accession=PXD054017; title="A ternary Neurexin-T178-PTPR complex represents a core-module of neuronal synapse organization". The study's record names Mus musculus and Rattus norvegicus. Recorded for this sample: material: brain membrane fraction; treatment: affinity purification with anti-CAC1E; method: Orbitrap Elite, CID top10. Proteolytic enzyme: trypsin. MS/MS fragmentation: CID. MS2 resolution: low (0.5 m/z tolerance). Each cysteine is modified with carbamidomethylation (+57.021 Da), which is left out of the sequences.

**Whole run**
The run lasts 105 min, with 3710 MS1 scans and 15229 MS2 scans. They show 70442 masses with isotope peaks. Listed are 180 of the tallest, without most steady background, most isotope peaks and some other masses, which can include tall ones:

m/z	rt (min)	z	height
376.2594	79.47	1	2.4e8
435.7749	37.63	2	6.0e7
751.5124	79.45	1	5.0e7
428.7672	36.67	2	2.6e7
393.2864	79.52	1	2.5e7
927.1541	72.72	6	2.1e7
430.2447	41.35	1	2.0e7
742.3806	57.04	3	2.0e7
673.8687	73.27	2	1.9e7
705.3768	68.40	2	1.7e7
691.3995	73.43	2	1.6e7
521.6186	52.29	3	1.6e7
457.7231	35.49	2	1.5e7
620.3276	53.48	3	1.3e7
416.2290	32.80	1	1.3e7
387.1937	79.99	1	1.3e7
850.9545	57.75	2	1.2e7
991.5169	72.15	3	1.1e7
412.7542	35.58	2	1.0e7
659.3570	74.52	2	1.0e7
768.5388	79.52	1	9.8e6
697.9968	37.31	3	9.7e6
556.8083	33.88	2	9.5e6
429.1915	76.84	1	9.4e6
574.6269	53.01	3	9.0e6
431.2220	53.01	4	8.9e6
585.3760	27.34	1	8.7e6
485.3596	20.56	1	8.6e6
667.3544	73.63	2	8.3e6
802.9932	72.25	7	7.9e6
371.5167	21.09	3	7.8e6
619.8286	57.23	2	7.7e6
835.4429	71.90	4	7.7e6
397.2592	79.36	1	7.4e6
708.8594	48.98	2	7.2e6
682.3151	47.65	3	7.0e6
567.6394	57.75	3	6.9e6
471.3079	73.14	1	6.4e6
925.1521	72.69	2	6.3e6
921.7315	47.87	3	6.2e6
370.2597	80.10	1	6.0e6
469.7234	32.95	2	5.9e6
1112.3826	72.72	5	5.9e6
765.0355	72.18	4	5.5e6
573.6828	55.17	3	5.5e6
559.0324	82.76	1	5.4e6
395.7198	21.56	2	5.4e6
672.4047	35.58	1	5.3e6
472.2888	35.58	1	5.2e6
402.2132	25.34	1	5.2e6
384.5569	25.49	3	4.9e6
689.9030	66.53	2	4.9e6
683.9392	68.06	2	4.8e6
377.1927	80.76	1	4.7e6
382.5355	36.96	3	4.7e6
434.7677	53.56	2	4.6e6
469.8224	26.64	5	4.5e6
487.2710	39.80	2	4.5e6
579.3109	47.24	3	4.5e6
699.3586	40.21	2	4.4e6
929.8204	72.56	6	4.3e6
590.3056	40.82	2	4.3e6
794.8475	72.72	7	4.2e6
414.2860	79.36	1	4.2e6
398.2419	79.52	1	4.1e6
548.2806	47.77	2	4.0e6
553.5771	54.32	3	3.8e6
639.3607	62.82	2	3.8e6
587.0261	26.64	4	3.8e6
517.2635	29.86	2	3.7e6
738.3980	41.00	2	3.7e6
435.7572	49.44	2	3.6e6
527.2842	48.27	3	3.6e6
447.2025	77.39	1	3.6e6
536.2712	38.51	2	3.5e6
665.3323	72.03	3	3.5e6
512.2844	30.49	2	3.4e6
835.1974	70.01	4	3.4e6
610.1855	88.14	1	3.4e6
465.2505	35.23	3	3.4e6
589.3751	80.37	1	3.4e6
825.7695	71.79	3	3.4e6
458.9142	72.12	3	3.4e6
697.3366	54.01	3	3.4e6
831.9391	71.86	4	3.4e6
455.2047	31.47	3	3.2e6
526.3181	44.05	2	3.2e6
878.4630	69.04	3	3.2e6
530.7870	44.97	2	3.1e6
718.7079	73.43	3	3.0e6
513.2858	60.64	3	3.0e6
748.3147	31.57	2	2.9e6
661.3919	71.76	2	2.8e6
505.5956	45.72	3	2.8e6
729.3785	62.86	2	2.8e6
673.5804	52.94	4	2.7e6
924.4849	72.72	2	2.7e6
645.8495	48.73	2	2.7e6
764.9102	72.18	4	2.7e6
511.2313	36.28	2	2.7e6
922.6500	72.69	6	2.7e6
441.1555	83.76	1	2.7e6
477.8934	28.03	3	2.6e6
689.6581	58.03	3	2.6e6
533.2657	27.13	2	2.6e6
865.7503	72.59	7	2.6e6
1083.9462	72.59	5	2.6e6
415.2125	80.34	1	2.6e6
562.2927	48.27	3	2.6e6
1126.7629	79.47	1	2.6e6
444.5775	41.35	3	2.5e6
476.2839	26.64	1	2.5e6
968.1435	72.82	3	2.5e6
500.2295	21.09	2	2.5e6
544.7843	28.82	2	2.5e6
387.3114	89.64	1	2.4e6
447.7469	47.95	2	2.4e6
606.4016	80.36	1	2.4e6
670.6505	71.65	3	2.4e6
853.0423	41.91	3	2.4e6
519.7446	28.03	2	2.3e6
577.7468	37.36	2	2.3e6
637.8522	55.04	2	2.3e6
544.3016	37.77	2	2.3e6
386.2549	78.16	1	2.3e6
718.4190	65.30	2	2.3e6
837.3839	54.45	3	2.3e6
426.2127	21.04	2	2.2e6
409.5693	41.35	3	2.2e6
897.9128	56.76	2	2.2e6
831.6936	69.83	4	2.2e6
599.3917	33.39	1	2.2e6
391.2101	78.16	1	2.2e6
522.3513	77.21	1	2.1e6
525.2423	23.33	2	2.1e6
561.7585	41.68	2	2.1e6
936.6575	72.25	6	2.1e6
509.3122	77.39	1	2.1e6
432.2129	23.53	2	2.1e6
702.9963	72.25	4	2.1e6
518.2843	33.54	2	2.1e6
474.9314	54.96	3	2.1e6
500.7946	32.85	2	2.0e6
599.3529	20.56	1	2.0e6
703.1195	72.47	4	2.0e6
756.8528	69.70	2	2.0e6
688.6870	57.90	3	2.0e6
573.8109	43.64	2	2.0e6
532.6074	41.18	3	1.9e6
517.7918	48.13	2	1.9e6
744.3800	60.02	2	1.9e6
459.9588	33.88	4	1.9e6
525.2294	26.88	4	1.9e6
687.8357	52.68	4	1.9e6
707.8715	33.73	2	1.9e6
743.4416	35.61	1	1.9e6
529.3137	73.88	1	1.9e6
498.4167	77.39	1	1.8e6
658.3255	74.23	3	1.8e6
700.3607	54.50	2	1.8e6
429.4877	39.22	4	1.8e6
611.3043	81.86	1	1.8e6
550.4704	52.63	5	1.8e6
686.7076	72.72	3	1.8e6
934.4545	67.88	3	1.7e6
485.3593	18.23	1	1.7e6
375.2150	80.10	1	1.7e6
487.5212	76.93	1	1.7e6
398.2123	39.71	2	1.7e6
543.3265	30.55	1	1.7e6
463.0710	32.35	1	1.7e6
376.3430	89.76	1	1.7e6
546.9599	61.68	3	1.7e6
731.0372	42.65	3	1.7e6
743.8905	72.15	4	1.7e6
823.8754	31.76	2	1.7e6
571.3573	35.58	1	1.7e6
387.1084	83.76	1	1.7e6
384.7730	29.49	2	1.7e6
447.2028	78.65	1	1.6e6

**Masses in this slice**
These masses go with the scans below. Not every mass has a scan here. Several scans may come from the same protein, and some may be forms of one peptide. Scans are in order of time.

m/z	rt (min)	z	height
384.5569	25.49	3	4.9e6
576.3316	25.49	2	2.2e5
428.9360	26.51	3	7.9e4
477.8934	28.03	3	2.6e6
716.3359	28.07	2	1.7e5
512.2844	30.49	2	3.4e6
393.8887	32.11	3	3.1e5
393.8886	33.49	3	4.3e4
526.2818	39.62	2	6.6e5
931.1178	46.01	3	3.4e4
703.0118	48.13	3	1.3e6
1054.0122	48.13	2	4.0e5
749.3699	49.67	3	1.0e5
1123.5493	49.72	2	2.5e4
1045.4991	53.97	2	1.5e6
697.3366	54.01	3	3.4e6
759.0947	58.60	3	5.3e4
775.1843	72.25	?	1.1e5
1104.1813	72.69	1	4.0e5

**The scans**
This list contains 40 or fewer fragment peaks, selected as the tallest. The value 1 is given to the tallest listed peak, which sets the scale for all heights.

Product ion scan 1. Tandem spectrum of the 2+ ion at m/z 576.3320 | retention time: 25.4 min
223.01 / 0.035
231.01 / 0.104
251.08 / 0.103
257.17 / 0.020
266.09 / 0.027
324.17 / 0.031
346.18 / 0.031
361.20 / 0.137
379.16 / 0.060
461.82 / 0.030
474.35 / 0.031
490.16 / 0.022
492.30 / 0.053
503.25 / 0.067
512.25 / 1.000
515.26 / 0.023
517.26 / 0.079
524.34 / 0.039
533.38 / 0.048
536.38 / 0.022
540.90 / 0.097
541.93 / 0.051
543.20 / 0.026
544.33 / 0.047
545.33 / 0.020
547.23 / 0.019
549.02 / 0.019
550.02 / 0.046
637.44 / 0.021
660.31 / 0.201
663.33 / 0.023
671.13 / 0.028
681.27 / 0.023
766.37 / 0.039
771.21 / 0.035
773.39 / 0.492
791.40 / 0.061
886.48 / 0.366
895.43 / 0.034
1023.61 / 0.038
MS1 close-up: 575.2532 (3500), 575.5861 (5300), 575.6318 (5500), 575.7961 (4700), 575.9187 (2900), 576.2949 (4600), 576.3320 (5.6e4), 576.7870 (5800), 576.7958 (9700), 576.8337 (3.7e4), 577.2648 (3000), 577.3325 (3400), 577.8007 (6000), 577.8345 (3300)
Peak annotations:
| m/z | ion |
|---|---|
| 512.25 | y9^2+ |
| 773.39 | y7 |
| 886.48 | y8 |
| 660.31 | y6 |
| 361.20 | y3 or b3-18 |
| 791.40 | b7 |
| 379.16 | b3 |
| 492.30 | b4 |
| 1023.61 | y9 |
| 474.35 | b4-18 |
| 266.09 | b2 |
Possible sequences:
1. KHLLSPDVSR, probability 99%
From: Voltage-dependent R-type calcium channel subunit alpha-1E (Cacna1e, Q61290, Mus musculus)

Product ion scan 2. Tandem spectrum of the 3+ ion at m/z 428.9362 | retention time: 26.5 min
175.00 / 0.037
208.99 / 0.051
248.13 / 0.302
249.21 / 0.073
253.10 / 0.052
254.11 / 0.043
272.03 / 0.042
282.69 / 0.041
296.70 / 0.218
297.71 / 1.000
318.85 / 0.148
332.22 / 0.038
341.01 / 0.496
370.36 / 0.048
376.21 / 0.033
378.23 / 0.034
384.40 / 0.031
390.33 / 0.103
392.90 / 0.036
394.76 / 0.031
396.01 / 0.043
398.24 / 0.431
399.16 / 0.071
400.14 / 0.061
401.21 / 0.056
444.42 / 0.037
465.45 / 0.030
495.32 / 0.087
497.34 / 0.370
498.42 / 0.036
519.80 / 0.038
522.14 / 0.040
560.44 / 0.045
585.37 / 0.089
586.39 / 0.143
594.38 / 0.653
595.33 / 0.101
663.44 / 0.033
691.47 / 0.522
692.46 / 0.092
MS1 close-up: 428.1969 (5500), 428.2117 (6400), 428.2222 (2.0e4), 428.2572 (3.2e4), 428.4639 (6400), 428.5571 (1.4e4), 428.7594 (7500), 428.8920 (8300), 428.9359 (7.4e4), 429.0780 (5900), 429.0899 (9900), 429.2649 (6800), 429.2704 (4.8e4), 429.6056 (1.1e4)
Peak annotations:
| m/z | ion |
|---|---|
| 297.71 | y5^2+ |
| 594.38 | y5 |
| 691.47 | b6 |
| 398.24 | b3 |
| 497.34 | y4 |
| 248.13 | b4^2+ |
| 296.70 | b5^2+ or y8^3+ |
| 595.33 | y5 isotope |
| 692.46 | b6 isotope |
| 495.32 | b4 |
| 399.16 | b3 isotope |
| 370.36 | a3 |
| 396.01 | y7^2+ |
| 444.42 | y8^2+ |
| 394.76 | b7^2+ |
Possible sequences:
1. RQLPPVPPKPR, probability 99%
From: Voltage-dependent R-type calcium channel subunit alpha-1E (Cacna1e, Q61290, Mus musculus)

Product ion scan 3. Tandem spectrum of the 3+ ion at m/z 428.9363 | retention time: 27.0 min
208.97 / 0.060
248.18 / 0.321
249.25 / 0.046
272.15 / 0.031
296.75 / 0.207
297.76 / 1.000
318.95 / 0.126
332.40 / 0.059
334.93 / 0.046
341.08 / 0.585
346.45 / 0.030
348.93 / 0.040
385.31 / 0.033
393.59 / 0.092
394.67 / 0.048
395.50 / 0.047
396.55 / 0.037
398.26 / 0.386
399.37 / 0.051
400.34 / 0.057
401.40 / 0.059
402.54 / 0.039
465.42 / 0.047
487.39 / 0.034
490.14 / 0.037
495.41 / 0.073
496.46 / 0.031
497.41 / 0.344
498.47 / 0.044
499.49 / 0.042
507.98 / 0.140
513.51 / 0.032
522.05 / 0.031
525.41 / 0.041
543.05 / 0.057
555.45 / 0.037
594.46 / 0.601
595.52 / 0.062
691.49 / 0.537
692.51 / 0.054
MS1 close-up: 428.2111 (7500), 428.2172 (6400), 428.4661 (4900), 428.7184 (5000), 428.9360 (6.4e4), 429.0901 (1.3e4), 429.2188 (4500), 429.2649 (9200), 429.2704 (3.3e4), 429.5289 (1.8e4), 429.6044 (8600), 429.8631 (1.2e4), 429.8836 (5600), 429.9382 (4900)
Same precursor as scan 2. Recurring here: scan 2's b3, b4, b4^2+, b6, y4, y5 and y5^2+.
Peak annotations:
| m/z | ion |
|---|---|
| 297.76 | y5^2+ |
| 594.46 | y5 |
| 691.49 | b6 |
| 398.26 | b3 |
| 497.41 | y4 |
| 248.18 | b4^2+ |
| 296.75 | b5^2+ or y8^3+ |
| 495.41 | b4 |
| 595.52 | y5 isotope |
| 400.34 | y3 |
| 692.51 | b6 isotope |
| 399.37 | b3 isotope |
| 498.47 | y4 isotope |
| 496.46 | b4 isotope |
| 272.15 | y2 |
| 346.45 | b6^2+ |
Possible sequences:
1. RQLPPVPPKPR, probability 99%
From: Voltage-dependent R-type calcium channel subunit alpha-1E (Cacna1e, Q61290, Mus musculus)

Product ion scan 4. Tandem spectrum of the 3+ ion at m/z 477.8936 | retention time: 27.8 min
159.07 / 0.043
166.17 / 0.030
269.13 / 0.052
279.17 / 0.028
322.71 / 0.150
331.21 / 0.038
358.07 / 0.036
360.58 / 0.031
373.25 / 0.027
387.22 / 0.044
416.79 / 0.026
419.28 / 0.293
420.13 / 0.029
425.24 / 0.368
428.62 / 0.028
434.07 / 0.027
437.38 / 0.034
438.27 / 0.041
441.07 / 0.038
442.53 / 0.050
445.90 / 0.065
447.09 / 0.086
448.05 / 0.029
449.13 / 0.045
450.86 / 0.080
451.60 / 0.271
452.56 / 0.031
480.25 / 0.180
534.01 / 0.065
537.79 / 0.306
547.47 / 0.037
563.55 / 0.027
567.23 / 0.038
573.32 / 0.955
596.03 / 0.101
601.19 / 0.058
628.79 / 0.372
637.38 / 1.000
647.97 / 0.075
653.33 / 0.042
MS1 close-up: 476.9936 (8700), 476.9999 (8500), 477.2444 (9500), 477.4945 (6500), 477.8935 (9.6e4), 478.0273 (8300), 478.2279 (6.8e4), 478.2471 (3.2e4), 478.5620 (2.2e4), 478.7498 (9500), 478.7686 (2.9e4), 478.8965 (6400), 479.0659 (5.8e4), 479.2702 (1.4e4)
Peak annotations:
| m/z | ion |
|---|---|
| 637.38 | y10^2+ |
| 573.32 | y9^2+ |
| 425.24 | y10^3+ |
| 537.79 | y8^2+ |
| 480.25 | y7^2+ |
| 322.71 | y5^2+ |
| 269.13 | b3-18 |
| 387.22 | y6^2+ |
| 331.21 | y2 |
| 358.07 | b4 |
Possible sequences:
1. GTQADWESPERR, probability 99%
From: Voltage-dependent R-type calcium channel subunit alpha-1E (Cacna1e, Q61290, Mus musculus)

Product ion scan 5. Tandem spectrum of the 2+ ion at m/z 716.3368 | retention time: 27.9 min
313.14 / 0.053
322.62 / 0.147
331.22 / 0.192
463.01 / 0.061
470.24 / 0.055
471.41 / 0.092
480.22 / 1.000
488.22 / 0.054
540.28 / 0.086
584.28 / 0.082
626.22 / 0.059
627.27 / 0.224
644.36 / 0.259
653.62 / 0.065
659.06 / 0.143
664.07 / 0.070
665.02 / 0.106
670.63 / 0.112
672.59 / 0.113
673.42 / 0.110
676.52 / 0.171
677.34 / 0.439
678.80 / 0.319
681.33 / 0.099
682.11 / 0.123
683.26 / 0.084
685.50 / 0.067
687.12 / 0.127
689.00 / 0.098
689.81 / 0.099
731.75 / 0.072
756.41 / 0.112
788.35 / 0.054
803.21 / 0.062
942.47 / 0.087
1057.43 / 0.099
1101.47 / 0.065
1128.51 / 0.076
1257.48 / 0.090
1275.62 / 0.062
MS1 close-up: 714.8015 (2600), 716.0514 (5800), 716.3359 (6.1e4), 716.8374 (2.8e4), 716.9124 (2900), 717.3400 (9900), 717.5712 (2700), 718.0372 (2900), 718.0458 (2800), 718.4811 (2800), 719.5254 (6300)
Peak annotations:
| m/z | ion |
|---|---|
| 480.22 | y7^2+ |
| 678.80 | y11-18^2+ |
| 644.36 | y5 |
| 627.27 | y5-17 |
| 331.22 | y2 |
| 659.06 | b6 |
| 756.41 | y6-17 |
| 1057.43 | y8-17 |
| 471.41 | y7-18^2+ |
| 1257.48 | b11 |
| 942.47 | y7-17 |
| 540.28 | y4-17 |
| 1128.51 | y9-17 |
| 1101.47 | b10 |
| 626.22 | y5-18 |
| 788.35 | b7 |
| 313.14 | y2-18 |
Possible sequences:
1. GTQADWESPERR, probability 90%
From: Voltage-dependent R-type calcium channel subunit alpha-1E (Cacna1e, Q61290, Mus musculus)

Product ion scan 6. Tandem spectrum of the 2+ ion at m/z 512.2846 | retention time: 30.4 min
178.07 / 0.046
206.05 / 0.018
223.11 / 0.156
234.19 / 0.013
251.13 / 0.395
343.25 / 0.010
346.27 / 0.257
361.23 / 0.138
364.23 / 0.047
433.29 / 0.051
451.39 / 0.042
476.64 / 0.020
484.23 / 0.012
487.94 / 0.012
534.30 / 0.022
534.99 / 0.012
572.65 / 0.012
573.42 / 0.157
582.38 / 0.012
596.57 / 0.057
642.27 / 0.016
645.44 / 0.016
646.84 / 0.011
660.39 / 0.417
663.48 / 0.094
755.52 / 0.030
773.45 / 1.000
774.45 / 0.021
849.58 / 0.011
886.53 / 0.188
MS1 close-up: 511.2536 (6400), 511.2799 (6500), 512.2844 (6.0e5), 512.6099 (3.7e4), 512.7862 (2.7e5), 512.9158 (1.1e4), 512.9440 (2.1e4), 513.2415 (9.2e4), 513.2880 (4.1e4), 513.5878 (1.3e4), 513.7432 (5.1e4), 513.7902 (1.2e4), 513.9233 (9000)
Relative to scan 1, this peptide measures about 128.09 Da lighter. The peaks in common include that scan's y6, y7 and y8. Moved by the same mass: that scan's b3 to 251.13 (b2 here), b4 to 364.23 (b3 here), b7 to 663.48 (b6 here).
Peak annotations:
| m/z | ion |
|---|---|
| 773.45 | y7 |
| 660.39 | y6 |
| 251.13 | b2 |
| 346.27 | b3-18 |
| 886.53 | y8 |
| 573.42 | y5 |
| 223.11 | a2 |
| 361.23 | y3 |
| 663.48 | b6 |
| 433.29 | b4-18 |
| 364.23 | b3 |
| 451.39 | b4 |
| 755.52 | y7-18 |
| 774.45 | y7 isotope |
Possible sequences:
1. HLLSPDVSR, probability 99%
From: Voltage-dependent R-type calcium channel subunit alpha-1E (Cacna1e, Q61290, Mus musculus)

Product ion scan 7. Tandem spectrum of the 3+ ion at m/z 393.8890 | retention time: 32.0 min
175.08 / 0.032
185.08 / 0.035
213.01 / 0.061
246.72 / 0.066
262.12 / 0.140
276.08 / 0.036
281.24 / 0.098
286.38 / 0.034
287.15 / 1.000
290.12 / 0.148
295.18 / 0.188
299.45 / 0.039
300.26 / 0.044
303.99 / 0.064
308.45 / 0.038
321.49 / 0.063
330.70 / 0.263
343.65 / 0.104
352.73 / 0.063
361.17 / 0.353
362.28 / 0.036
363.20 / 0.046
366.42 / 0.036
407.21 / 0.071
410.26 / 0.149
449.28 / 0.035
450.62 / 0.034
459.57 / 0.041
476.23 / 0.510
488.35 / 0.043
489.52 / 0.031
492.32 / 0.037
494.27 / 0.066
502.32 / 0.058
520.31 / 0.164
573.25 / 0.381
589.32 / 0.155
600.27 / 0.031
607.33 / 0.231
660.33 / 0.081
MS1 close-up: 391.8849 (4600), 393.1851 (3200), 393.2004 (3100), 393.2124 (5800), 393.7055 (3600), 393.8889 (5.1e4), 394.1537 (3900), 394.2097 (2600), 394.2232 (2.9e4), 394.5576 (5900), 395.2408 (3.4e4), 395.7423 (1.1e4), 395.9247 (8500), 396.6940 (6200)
Against scan 1, the neutral mass is about 28.00 Da heavier. Shared peaks include scan 1's y6. Moved by the same mass: scan 1's b3 to 407.21, b4 to 520.31.
Peak annotations:
| m/z | ion |
|---|---|
| 287.15 | y5^2+ |
| 476.23 | y4 |
| 573.25 | y5 |
| 361.17 | y3 |
| 330.70 | y6^2+ |
| 607.33 | b5 |
| 295.18 | b5-18^2+ |
| 520.31 | b4 |
| 589.32 | b5-18 |
| 410.26 | b7^2+ |
| 262.12 | y2 |
| 343.65 | b6-18^2+ |
| 660.33 | y6 |
| 407.21 | b3 |
| 352.73 | b6^2+ |
| 502.32 | b4-18 |
| 492.32 | a4 |
| 276.08 | b2-18 |
| 362.28 | y3 isotope |
| 175.08 | y1 |
Possible sequences:
1. [Formyl]-KHLLSPDVSR, probability 65%
2. K[Formyl]HLLSPDVSR, probability 25%
From: Voltage-dependent R-type calcium channel subunit alpha-1E (Cacna1e, Q61290, Mus musculus)

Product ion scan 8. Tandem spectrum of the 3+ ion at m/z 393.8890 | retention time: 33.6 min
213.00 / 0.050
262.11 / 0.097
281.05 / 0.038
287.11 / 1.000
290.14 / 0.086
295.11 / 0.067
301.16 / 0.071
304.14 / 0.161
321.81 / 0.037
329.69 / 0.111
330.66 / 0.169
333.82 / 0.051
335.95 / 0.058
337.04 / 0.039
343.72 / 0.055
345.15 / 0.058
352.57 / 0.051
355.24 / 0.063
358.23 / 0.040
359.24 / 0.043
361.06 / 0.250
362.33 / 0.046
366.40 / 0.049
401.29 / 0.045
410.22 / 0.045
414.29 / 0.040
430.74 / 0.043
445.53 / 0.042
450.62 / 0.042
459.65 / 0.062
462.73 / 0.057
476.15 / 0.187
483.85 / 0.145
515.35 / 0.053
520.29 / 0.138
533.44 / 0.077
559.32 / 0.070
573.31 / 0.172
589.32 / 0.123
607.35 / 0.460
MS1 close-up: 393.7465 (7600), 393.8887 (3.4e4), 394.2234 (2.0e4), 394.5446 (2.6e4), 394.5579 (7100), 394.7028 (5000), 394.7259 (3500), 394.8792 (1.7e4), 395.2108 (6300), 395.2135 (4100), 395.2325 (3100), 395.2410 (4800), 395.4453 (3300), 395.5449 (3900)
Relative to scan 6, this peptide measures about 156.09 Da heavier. Shared peaks include that scan's y3 and y5. Shifted by that mass: that scan's b3 to 520.29 (b4 here), b4 to 607.35 (b5 here).
Peak annotations:
| m/z | ion |
|---|---|
| 287.11 | y5^2+ |
| 607.35 | b5 |
| 361.06 | y3 |
| 476.15 | y4 |
| 573.31 | y5 |
| 330.66 | y6^2+ |
| 304.14 | b5^2+ |
| 520.29 | b4 |
| 589.32 | b5-18 |
| 262.11 | y2 |
| 410.22 | b7^2+ |
Possible sequences:
1. K[Formyl]HLLSPDVSR, probability 65%
2. [Formyl]-KHLLSPDVSR, probability 25%
From: Voltage-dependent R-type calcium channel subunit alpha-1E (Cacna1e, Q61290, Mus musculus)

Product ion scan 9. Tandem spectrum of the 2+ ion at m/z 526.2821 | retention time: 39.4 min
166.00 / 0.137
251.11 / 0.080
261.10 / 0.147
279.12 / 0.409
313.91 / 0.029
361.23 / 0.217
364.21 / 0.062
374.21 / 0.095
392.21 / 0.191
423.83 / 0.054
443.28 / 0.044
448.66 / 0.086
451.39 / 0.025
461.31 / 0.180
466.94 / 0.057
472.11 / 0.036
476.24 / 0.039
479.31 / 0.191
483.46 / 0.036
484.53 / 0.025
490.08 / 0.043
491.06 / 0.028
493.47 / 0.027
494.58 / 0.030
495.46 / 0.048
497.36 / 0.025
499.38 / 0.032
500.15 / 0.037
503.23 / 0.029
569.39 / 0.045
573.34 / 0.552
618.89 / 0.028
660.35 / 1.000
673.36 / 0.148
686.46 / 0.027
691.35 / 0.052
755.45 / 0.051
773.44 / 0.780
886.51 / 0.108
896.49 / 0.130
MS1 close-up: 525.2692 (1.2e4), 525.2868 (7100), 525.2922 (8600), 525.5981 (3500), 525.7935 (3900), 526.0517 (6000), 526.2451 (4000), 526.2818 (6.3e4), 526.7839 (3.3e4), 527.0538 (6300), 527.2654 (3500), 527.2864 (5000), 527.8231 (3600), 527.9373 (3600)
Relative to scan 6, the neutral mass is about 28.00 Da heavier. The peaks in common include that scan's y3, y5, y6, y7 and y8. Moved by the same mass: scan 6's b2 to 279.12, b3 to 392.21, b4 to 479.31, b6 to 691.35.
Peak annotations:
| m/z | ion |
|---|---|
| 660.35 | y6 |
| 773.44 | y7 |
| 573.34 | y5 |
| 279.12 | b2 |
| 361.23 | y3 |
| 392.21 | b3 |
| 479.31 | b4 |
| 461.31 | b4-18 |
| 673.36 | b6-18 |
| 261.10 | b2-18 |
| 166.00 | b1 |
| 886.51 | y8 |
| 374.21 | b3-18 |
| 251.11 | a2 |
| 364.21 | a3 |
| 691.35 | b6 |
| 755.45 | y7-18 |
| 476.24 | y4 |
Possible sequences:
1. [Formyl]-HLLSPDVSR, probability 85%
From: Voltage-dependent R-type calcium channel subunit alpha-1E (Cacna1e, Q61290, Mus musculus)

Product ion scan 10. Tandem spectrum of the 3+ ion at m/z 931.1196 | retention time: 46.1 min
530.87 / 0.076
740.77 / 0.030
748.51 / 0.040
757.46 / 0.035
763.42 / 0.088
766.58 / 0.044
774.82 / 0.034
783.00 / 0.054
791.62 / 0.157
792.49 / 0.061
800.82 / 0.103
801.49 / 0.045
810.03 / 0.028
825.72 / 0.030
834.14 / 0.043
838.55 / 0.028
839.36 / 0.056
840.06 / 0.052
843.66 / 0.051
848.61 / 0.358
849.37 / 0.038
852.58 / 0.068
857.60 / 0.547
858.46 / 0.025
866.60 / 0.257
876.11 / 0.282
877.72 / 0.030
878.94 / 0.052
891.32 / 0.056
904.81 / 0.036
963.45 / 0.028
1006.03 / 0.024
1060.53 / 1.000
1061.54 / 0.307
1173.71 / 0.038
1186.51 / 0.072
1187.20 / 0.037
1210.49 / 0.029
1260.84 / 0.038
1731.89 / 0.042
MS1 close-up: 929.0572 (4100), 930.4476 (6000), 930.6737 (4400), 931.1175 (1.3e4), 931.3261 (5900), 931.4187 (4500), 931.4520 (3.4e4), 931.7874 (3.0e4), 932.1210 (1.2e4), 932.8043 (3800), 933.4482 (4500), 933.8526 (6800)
Peak annotations:
| m/z | ion |
|---|---|
| 1060.53 | y10 |
| 857.60 | b17-18^2+ |
| 1061.54 | y10 isotope |
| 876.11 | y8 |
| 866.60 | b17^2+ |
| 800.82 | b16-18^2+ |
| 763.42 | y7 |
| 530.87 | y10^2+ |
| 852.58 | b8-18 |
| 766.58 | b15^2+ |
| 1731.89 | b17 |
| 1173.71 | y11 |
| 757.46 | b15-18^2+ |
| 963.45 | y9 |
| 810.03 | b16^2+ |
| 1006.03 | b20-18^2+ |
Possible sequences:
1. SQTPN[Deamidated]RQGTGSLSESSIPSISDTSTPR, probability 35%
2. SQ[Deamidated]TPNRQGTGSLSESSIPSISDTSTPR, probability 25%
3. SQTPNRQ[Deamidated]GTGSLSESSIPSISDTSTPR, probability 20%
From: Voltage-dependent R-type calcium channel subunit alpha-1E (Cacna1e, Q61290, Mus musculus), if the peptide is right

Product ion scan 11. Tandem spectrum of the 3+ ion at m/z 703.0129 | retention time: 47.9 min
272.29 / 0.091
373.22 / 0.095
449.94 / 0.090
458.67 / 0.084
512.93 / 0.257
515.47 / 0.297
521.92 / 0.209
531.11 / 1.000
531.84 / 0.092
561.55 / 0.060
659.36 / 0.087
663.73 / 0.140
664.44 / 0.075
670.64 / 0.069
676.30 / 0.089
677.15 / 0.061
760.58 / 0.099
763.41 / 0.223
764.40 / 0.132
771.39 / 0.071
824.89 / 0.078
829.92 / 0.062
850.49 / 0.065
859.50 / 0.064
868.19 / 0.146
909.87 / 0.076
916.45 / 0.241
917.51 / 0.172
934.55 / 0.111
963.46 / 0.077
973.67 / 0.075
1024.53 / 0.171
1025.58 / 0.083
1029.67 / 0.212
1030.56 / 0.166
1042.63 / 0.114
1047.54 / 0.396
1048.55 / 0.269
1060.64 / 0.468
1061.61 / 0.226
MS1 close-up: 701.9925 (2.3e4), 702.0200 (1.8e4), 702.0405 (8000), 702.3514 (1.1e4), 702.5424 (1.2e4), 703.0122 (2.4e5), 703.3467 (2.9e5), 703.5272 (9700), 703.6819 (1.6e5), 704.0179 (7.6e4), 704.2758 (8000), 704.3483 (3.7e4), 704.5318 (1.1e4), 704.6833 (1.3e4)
Peak annotations:
| m/z | ion |
|---|---|
| 531.11 | y10^2+ |
| 1060.64 | y10 |
| 1047.54 | b11 |
| 515.47 | b11-18^2+ |
| 1048.55 | b11 isotope |
| 916.45 | b10-18 |
| 1061.61 | y10 isotope |
| 763.41 | y7 |
| 521.92 | y10-18^2+ |
| 917.51 | b10-18 isotope |
| 868.19 | b18^2+ |
| 764.40 | y7 isotope |
| 1042.63 | y10-18 |
| 934.55 | b10 |
| 760.58 | b8 |
| 373.22 | y3 |
| 272.29 | y2 |
| 676.30 | y6 |
| 659.36 | y6-17 |
| 963.46 | y9 |
| 829.92 | y16-18^2+ |
| 561.55 | y5 |
Possible sequences:
1. QGTGSLSESSIPSISDTSTPR, probability 90%
From: Voltage-dependent R-type calcium channel subunit alpha-1E (Cacna1e, Q61290, Mus musculus)

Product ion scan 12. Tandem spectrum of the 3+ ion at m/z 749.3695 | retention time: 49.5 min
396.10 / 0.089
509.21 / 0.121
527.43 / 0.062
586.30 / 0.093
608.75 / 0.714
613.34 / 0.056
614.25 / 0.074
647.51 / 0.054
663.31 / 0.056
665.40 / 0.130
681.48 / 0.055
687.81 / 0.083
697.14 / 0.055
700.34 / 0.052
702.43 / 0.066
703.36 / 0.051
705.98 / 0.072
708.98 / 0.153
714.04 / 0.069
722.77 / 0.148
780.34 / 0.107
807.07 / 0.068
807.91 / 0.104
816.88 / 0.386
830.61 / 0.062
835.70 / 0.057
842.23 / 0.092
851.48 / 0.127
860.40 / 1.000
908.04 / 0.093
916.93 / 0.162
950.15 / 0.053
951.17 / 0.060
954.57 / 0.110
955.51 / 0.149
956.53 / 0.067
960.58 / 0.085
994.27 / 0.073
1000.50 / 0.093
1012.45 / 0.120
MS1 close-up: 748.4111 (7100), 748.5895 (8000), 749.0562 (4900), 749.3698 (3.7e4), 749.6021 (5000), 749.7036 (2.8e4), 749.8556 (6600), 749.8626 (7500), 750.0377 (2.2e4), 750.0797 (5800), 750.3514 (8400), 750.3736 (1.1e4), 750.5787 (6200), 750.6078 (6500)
Peak annotations:
| m/z | ion |
|---|---|
| 860.40 | y16^2+ |
| 608.75 | y11^2+ |
| 816.88 | y15^2+ |
| 916.93 | y17^2+ |
| 708.98 | y13^2+ |
| 665.40 | y12^2+ |
| 509.21 | b6-18 |
| 1012.45 | b11-18 |
| 586.30 | a7 |
| 908.04 | y17-18^2+ |
| 396.10 | b5-18 |
| 960.58 | y18^2+ |
| 614.25 | b7 |
| 807.07 | b17-18^2+ |
| 527.43 | b6 |
Possible sequences:
1. [Gln->pyro-Glu]-QGTGSLSESSIPSISDTSTPRR, probability 90%
From: Voltage-dependent R-type calcium channel subunit alpha-1E (Cacna1e, Q61290, Mus musculus)

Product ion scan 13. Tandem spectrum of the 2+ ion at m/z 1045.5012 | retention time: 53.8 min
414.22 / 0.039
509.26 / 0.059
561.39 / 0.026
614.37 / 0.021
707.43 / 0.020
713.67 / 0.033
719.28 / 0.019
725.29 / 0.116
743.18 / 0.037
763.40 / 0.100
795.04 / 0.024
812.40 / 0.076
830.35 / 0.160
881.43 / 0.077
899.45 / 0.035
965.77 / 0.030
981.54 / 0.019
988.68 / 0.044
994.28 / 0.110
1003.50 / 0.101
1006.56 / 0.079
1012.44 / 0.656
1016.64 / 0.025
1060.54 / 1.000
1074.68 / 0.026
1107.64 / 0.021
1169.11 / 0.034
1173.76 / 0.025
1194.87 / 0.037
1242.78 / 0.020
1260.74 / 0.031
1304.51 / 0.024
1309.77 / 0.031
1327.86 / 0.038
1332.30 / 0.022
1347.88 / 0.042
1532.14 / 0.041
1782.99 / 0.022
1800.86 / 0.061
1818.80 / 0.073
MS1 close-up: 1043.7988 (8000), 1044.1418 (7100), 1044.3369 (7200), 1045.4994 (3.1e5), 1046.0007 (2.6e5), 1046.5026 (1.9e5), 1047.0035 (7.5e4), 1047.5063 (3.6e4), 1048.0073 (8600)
Against scan 11, the neutral mass is about 17.03 Da lighter. Recurring here: scan 11's y5, y7 and y10. Moved by the same mass: scan 11's b8 to 743.18.
Peak annotations:
| m/z | ion |
|---|---|
| 1060.54 | y10 |
| 1012.44 | b11-18 |
| 830.35 | b9 |
| 725.29 | b8-18 |
| 763.40 | y7 |
| 812.40 | b9-18 |
| 1818.80 | b19 |
| 1800.86 | b19-18 |
| 509.26 | b6-18 |
| 1347.88 | y13 |
| 414.22 | b5 |
| 1327.86 | b14 |
| 743.18 | b8 |
| 899.45 | b10-18 |
| 1260.74 | y12 |
| 1309.77 | b14-18 |
| 561.39 | y5 |
| 1173.76 | y11 |
| 614.37 | b7 |
| 1242.78 | y12-18 |
Possible sequences:
1. [Gln->pyro-Glu]-QGTGSLSESSIPSISDTSTPR, probability 90%
From: Voltage-dependent R-type calcium channel subunit alpha-1E (Cacna1e, Q61290, Mus musculus)

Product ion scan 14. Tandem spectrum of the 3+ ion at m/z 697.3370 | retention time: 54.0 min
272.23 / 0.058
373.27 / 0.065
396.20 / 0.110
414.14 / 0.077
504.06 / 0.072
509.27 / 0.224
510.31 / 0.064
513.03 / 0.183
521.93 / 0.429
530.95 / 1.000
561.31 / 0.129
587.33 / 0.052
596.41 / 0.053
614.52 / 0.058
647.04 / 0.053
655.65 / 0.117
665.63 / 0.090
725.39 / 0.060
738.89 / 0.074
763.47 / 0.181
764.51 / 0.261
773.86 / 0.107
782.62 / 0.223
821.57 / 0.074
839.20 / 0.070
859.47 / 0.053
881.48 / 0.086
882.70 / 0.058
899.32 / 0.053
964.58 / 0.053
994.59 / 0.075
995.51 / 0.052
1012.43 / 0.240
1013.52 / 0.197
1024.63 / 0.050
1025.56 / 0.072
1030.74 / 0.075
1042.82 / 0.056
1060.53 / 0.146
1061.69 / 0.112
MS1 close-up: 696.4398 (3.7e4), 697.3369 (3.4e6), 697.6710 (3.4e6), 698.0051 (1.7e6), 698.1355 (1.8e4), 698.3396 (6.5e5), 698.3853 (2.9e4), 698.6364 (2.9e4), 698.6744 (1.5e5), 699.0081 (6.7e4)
The same neutral mass as scan 13, at another charge and at about the same time. Shared peaks include scan 13's b5, y5, y7 and y10.
Peak annotations:
| m/z | ion |
|---|---|
| 530.95 | y10^2+ |
| 521.93 | y10-18^2+ |
| 1012.43 | b11-18 |
| 509.27 | b6-18 |
| 782.62 | y15^2+ |
| 1013.52 | b11-18 isotope |
| 763.47 | y7 |
| 1060.53 | y10 |
| 561.31 | y5 |
| 1061.69 | y10 isotope |
| 396.20 | b5-18 |
| 773.86 | y15-17^2+ or y15-18^2+ |
| 414.14 | b5 |
| 738.89 | y14^2+ |
| 839.20 | y16^2+ |
| 373.27 | y3 |
| 725.39 | b8-18 |
| 272.23 | y2 |
| 899.32 | b10-18 |
| 587.33 | y11^2+ |
Possible sequences:
1. [Gln->pyro-Glu]-QGTGSLSESSIPSISDTSTPR, probability 99%
From: Voltage-dependent R-type calcium channel subunit alpha-1E (Cacna1e, Q61290, Mus musculus)

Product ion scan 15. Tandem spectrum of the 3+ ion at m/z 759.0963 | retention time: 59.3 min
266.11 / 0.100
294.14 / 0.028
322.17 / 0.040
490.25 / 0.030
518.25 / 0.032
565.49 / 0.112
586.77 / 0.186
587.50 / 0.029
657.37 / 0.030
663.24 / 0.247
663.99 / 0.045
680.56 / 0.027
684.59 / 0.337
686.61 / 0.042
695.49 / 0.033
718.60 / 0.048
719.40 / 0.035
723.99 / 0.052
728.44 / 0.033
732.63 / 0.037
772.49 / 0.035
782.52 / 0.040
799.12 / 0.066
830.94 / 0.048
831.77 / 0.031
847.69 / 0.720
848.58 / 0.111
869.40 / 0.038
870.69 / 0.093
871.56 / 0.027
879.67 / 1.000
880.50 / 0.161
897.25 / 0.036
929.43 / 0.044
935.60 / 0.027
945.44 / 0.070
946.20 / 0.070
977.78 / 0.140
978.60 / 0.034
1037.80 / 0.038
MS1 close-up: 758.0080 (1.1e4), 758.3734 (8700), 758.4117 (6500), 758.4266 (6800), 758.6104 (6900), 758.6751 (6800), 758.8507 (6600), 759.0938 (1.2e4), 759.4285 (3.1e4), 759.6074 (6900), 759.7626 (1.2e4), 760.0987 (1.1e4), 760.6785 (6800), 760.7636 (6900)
Peak annotations:
| m/z | ion |
|---|---|
| 879.67 | y15^2+ |
| 684.59 | y18^3+ |
| 586.77 | y15^3+ or b11-18^2+ |
| 977.78 | y17^2+ or b18^2+ |
| 870.69 | y15-18^2+ |
| 830.94 | y14^2+ |
| 718.60 | y12^2+ |
| 782.52 | y13^2+ |
| 772.49 | y6 |
| 518.25 | b5 |
| 294.14 | a3 |
Possible sequences:
1. [Gln->pyro-Glu]-QLPPVPPKPRPLLSYSSLM[Oxidation]R, probability 90%
From: Voltage-dependent R-type calcium channel subunit alpha-1E (Cacna1e, Q61290, Mus musculus)

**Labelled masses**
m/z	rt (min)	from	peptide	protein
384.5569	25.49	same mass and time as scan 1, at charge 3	KHLLSPDVSR	Cacna1e
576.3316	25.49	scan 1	KHLLSPDVSR	Cacna1e
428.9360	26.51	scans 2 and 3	RQLPPVPPKPR	Cacna1e
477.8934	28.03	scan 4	GTQADWESPERR	Cacna1e
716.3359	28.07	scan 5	GTQADWESPERR	Cacna1e
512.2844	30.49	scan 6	HLLSPDVSR	Cacna1e
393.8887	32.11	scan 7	[Formyl]-KHLLSPDVSR (site uncertain)	Cacna1e
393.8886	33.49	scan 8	K[Formyl]HLLSPDVSR (site uncertain)	Cacna1e
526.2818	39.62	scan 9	[Formyl]-HLLSPDVSR	Cacna1e
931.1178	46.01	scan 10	SQTPN[Deamidated]RQGTGSLSESSIPSISDTSTPR (only a guess)	Cacna1e, if the peptide is right
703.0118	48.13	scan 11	QGTGSLSESSIPSISDTSTPR	Cacna1e
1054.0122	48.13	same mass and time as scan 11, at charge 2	QGTGSLSESSIPSISDTSTPR	Cacna1e
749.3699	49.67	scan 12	[Gln->pyro-Glu]-QGTGSLSESSIPSISDTSTPRR	Cacna1e
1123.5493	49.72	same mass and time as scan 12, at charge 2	[Gln->pyro-Glu]-QGTGSLSESSIPSISDTSTPRR	Cacna1e
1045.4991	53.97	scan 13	[Gln->pyro-Glu]-QGTGSLSESSIPSISDTSTPR	Cacna1e
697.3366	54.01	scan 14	[Gln->pyro-Glu]-QGTGSLSESSIPSISDTSTPR	Cacna1e
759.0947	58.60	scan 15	[Gln->pyro-Glu]-QLPPVPPKPRPLLSYSSLM[Oxidation]R	Cacna1e
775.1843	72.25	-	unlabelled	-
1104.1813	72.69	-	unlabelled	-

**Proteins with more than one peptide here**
- Scans 1, 2, 3, 4, 5, 6, 7, 8, 9, 11, 12, 13, 14 and 15: 7 peptides of Voltage-dependent R-type calcium channel subunit alpha-1E (Cacna1e, Q61290, Mus musculus). These scans cover residues 2050-2059, 2066-2077, 2093-2114 and 2117-2137 of its 2272 residues. Scan 10 may belong here too.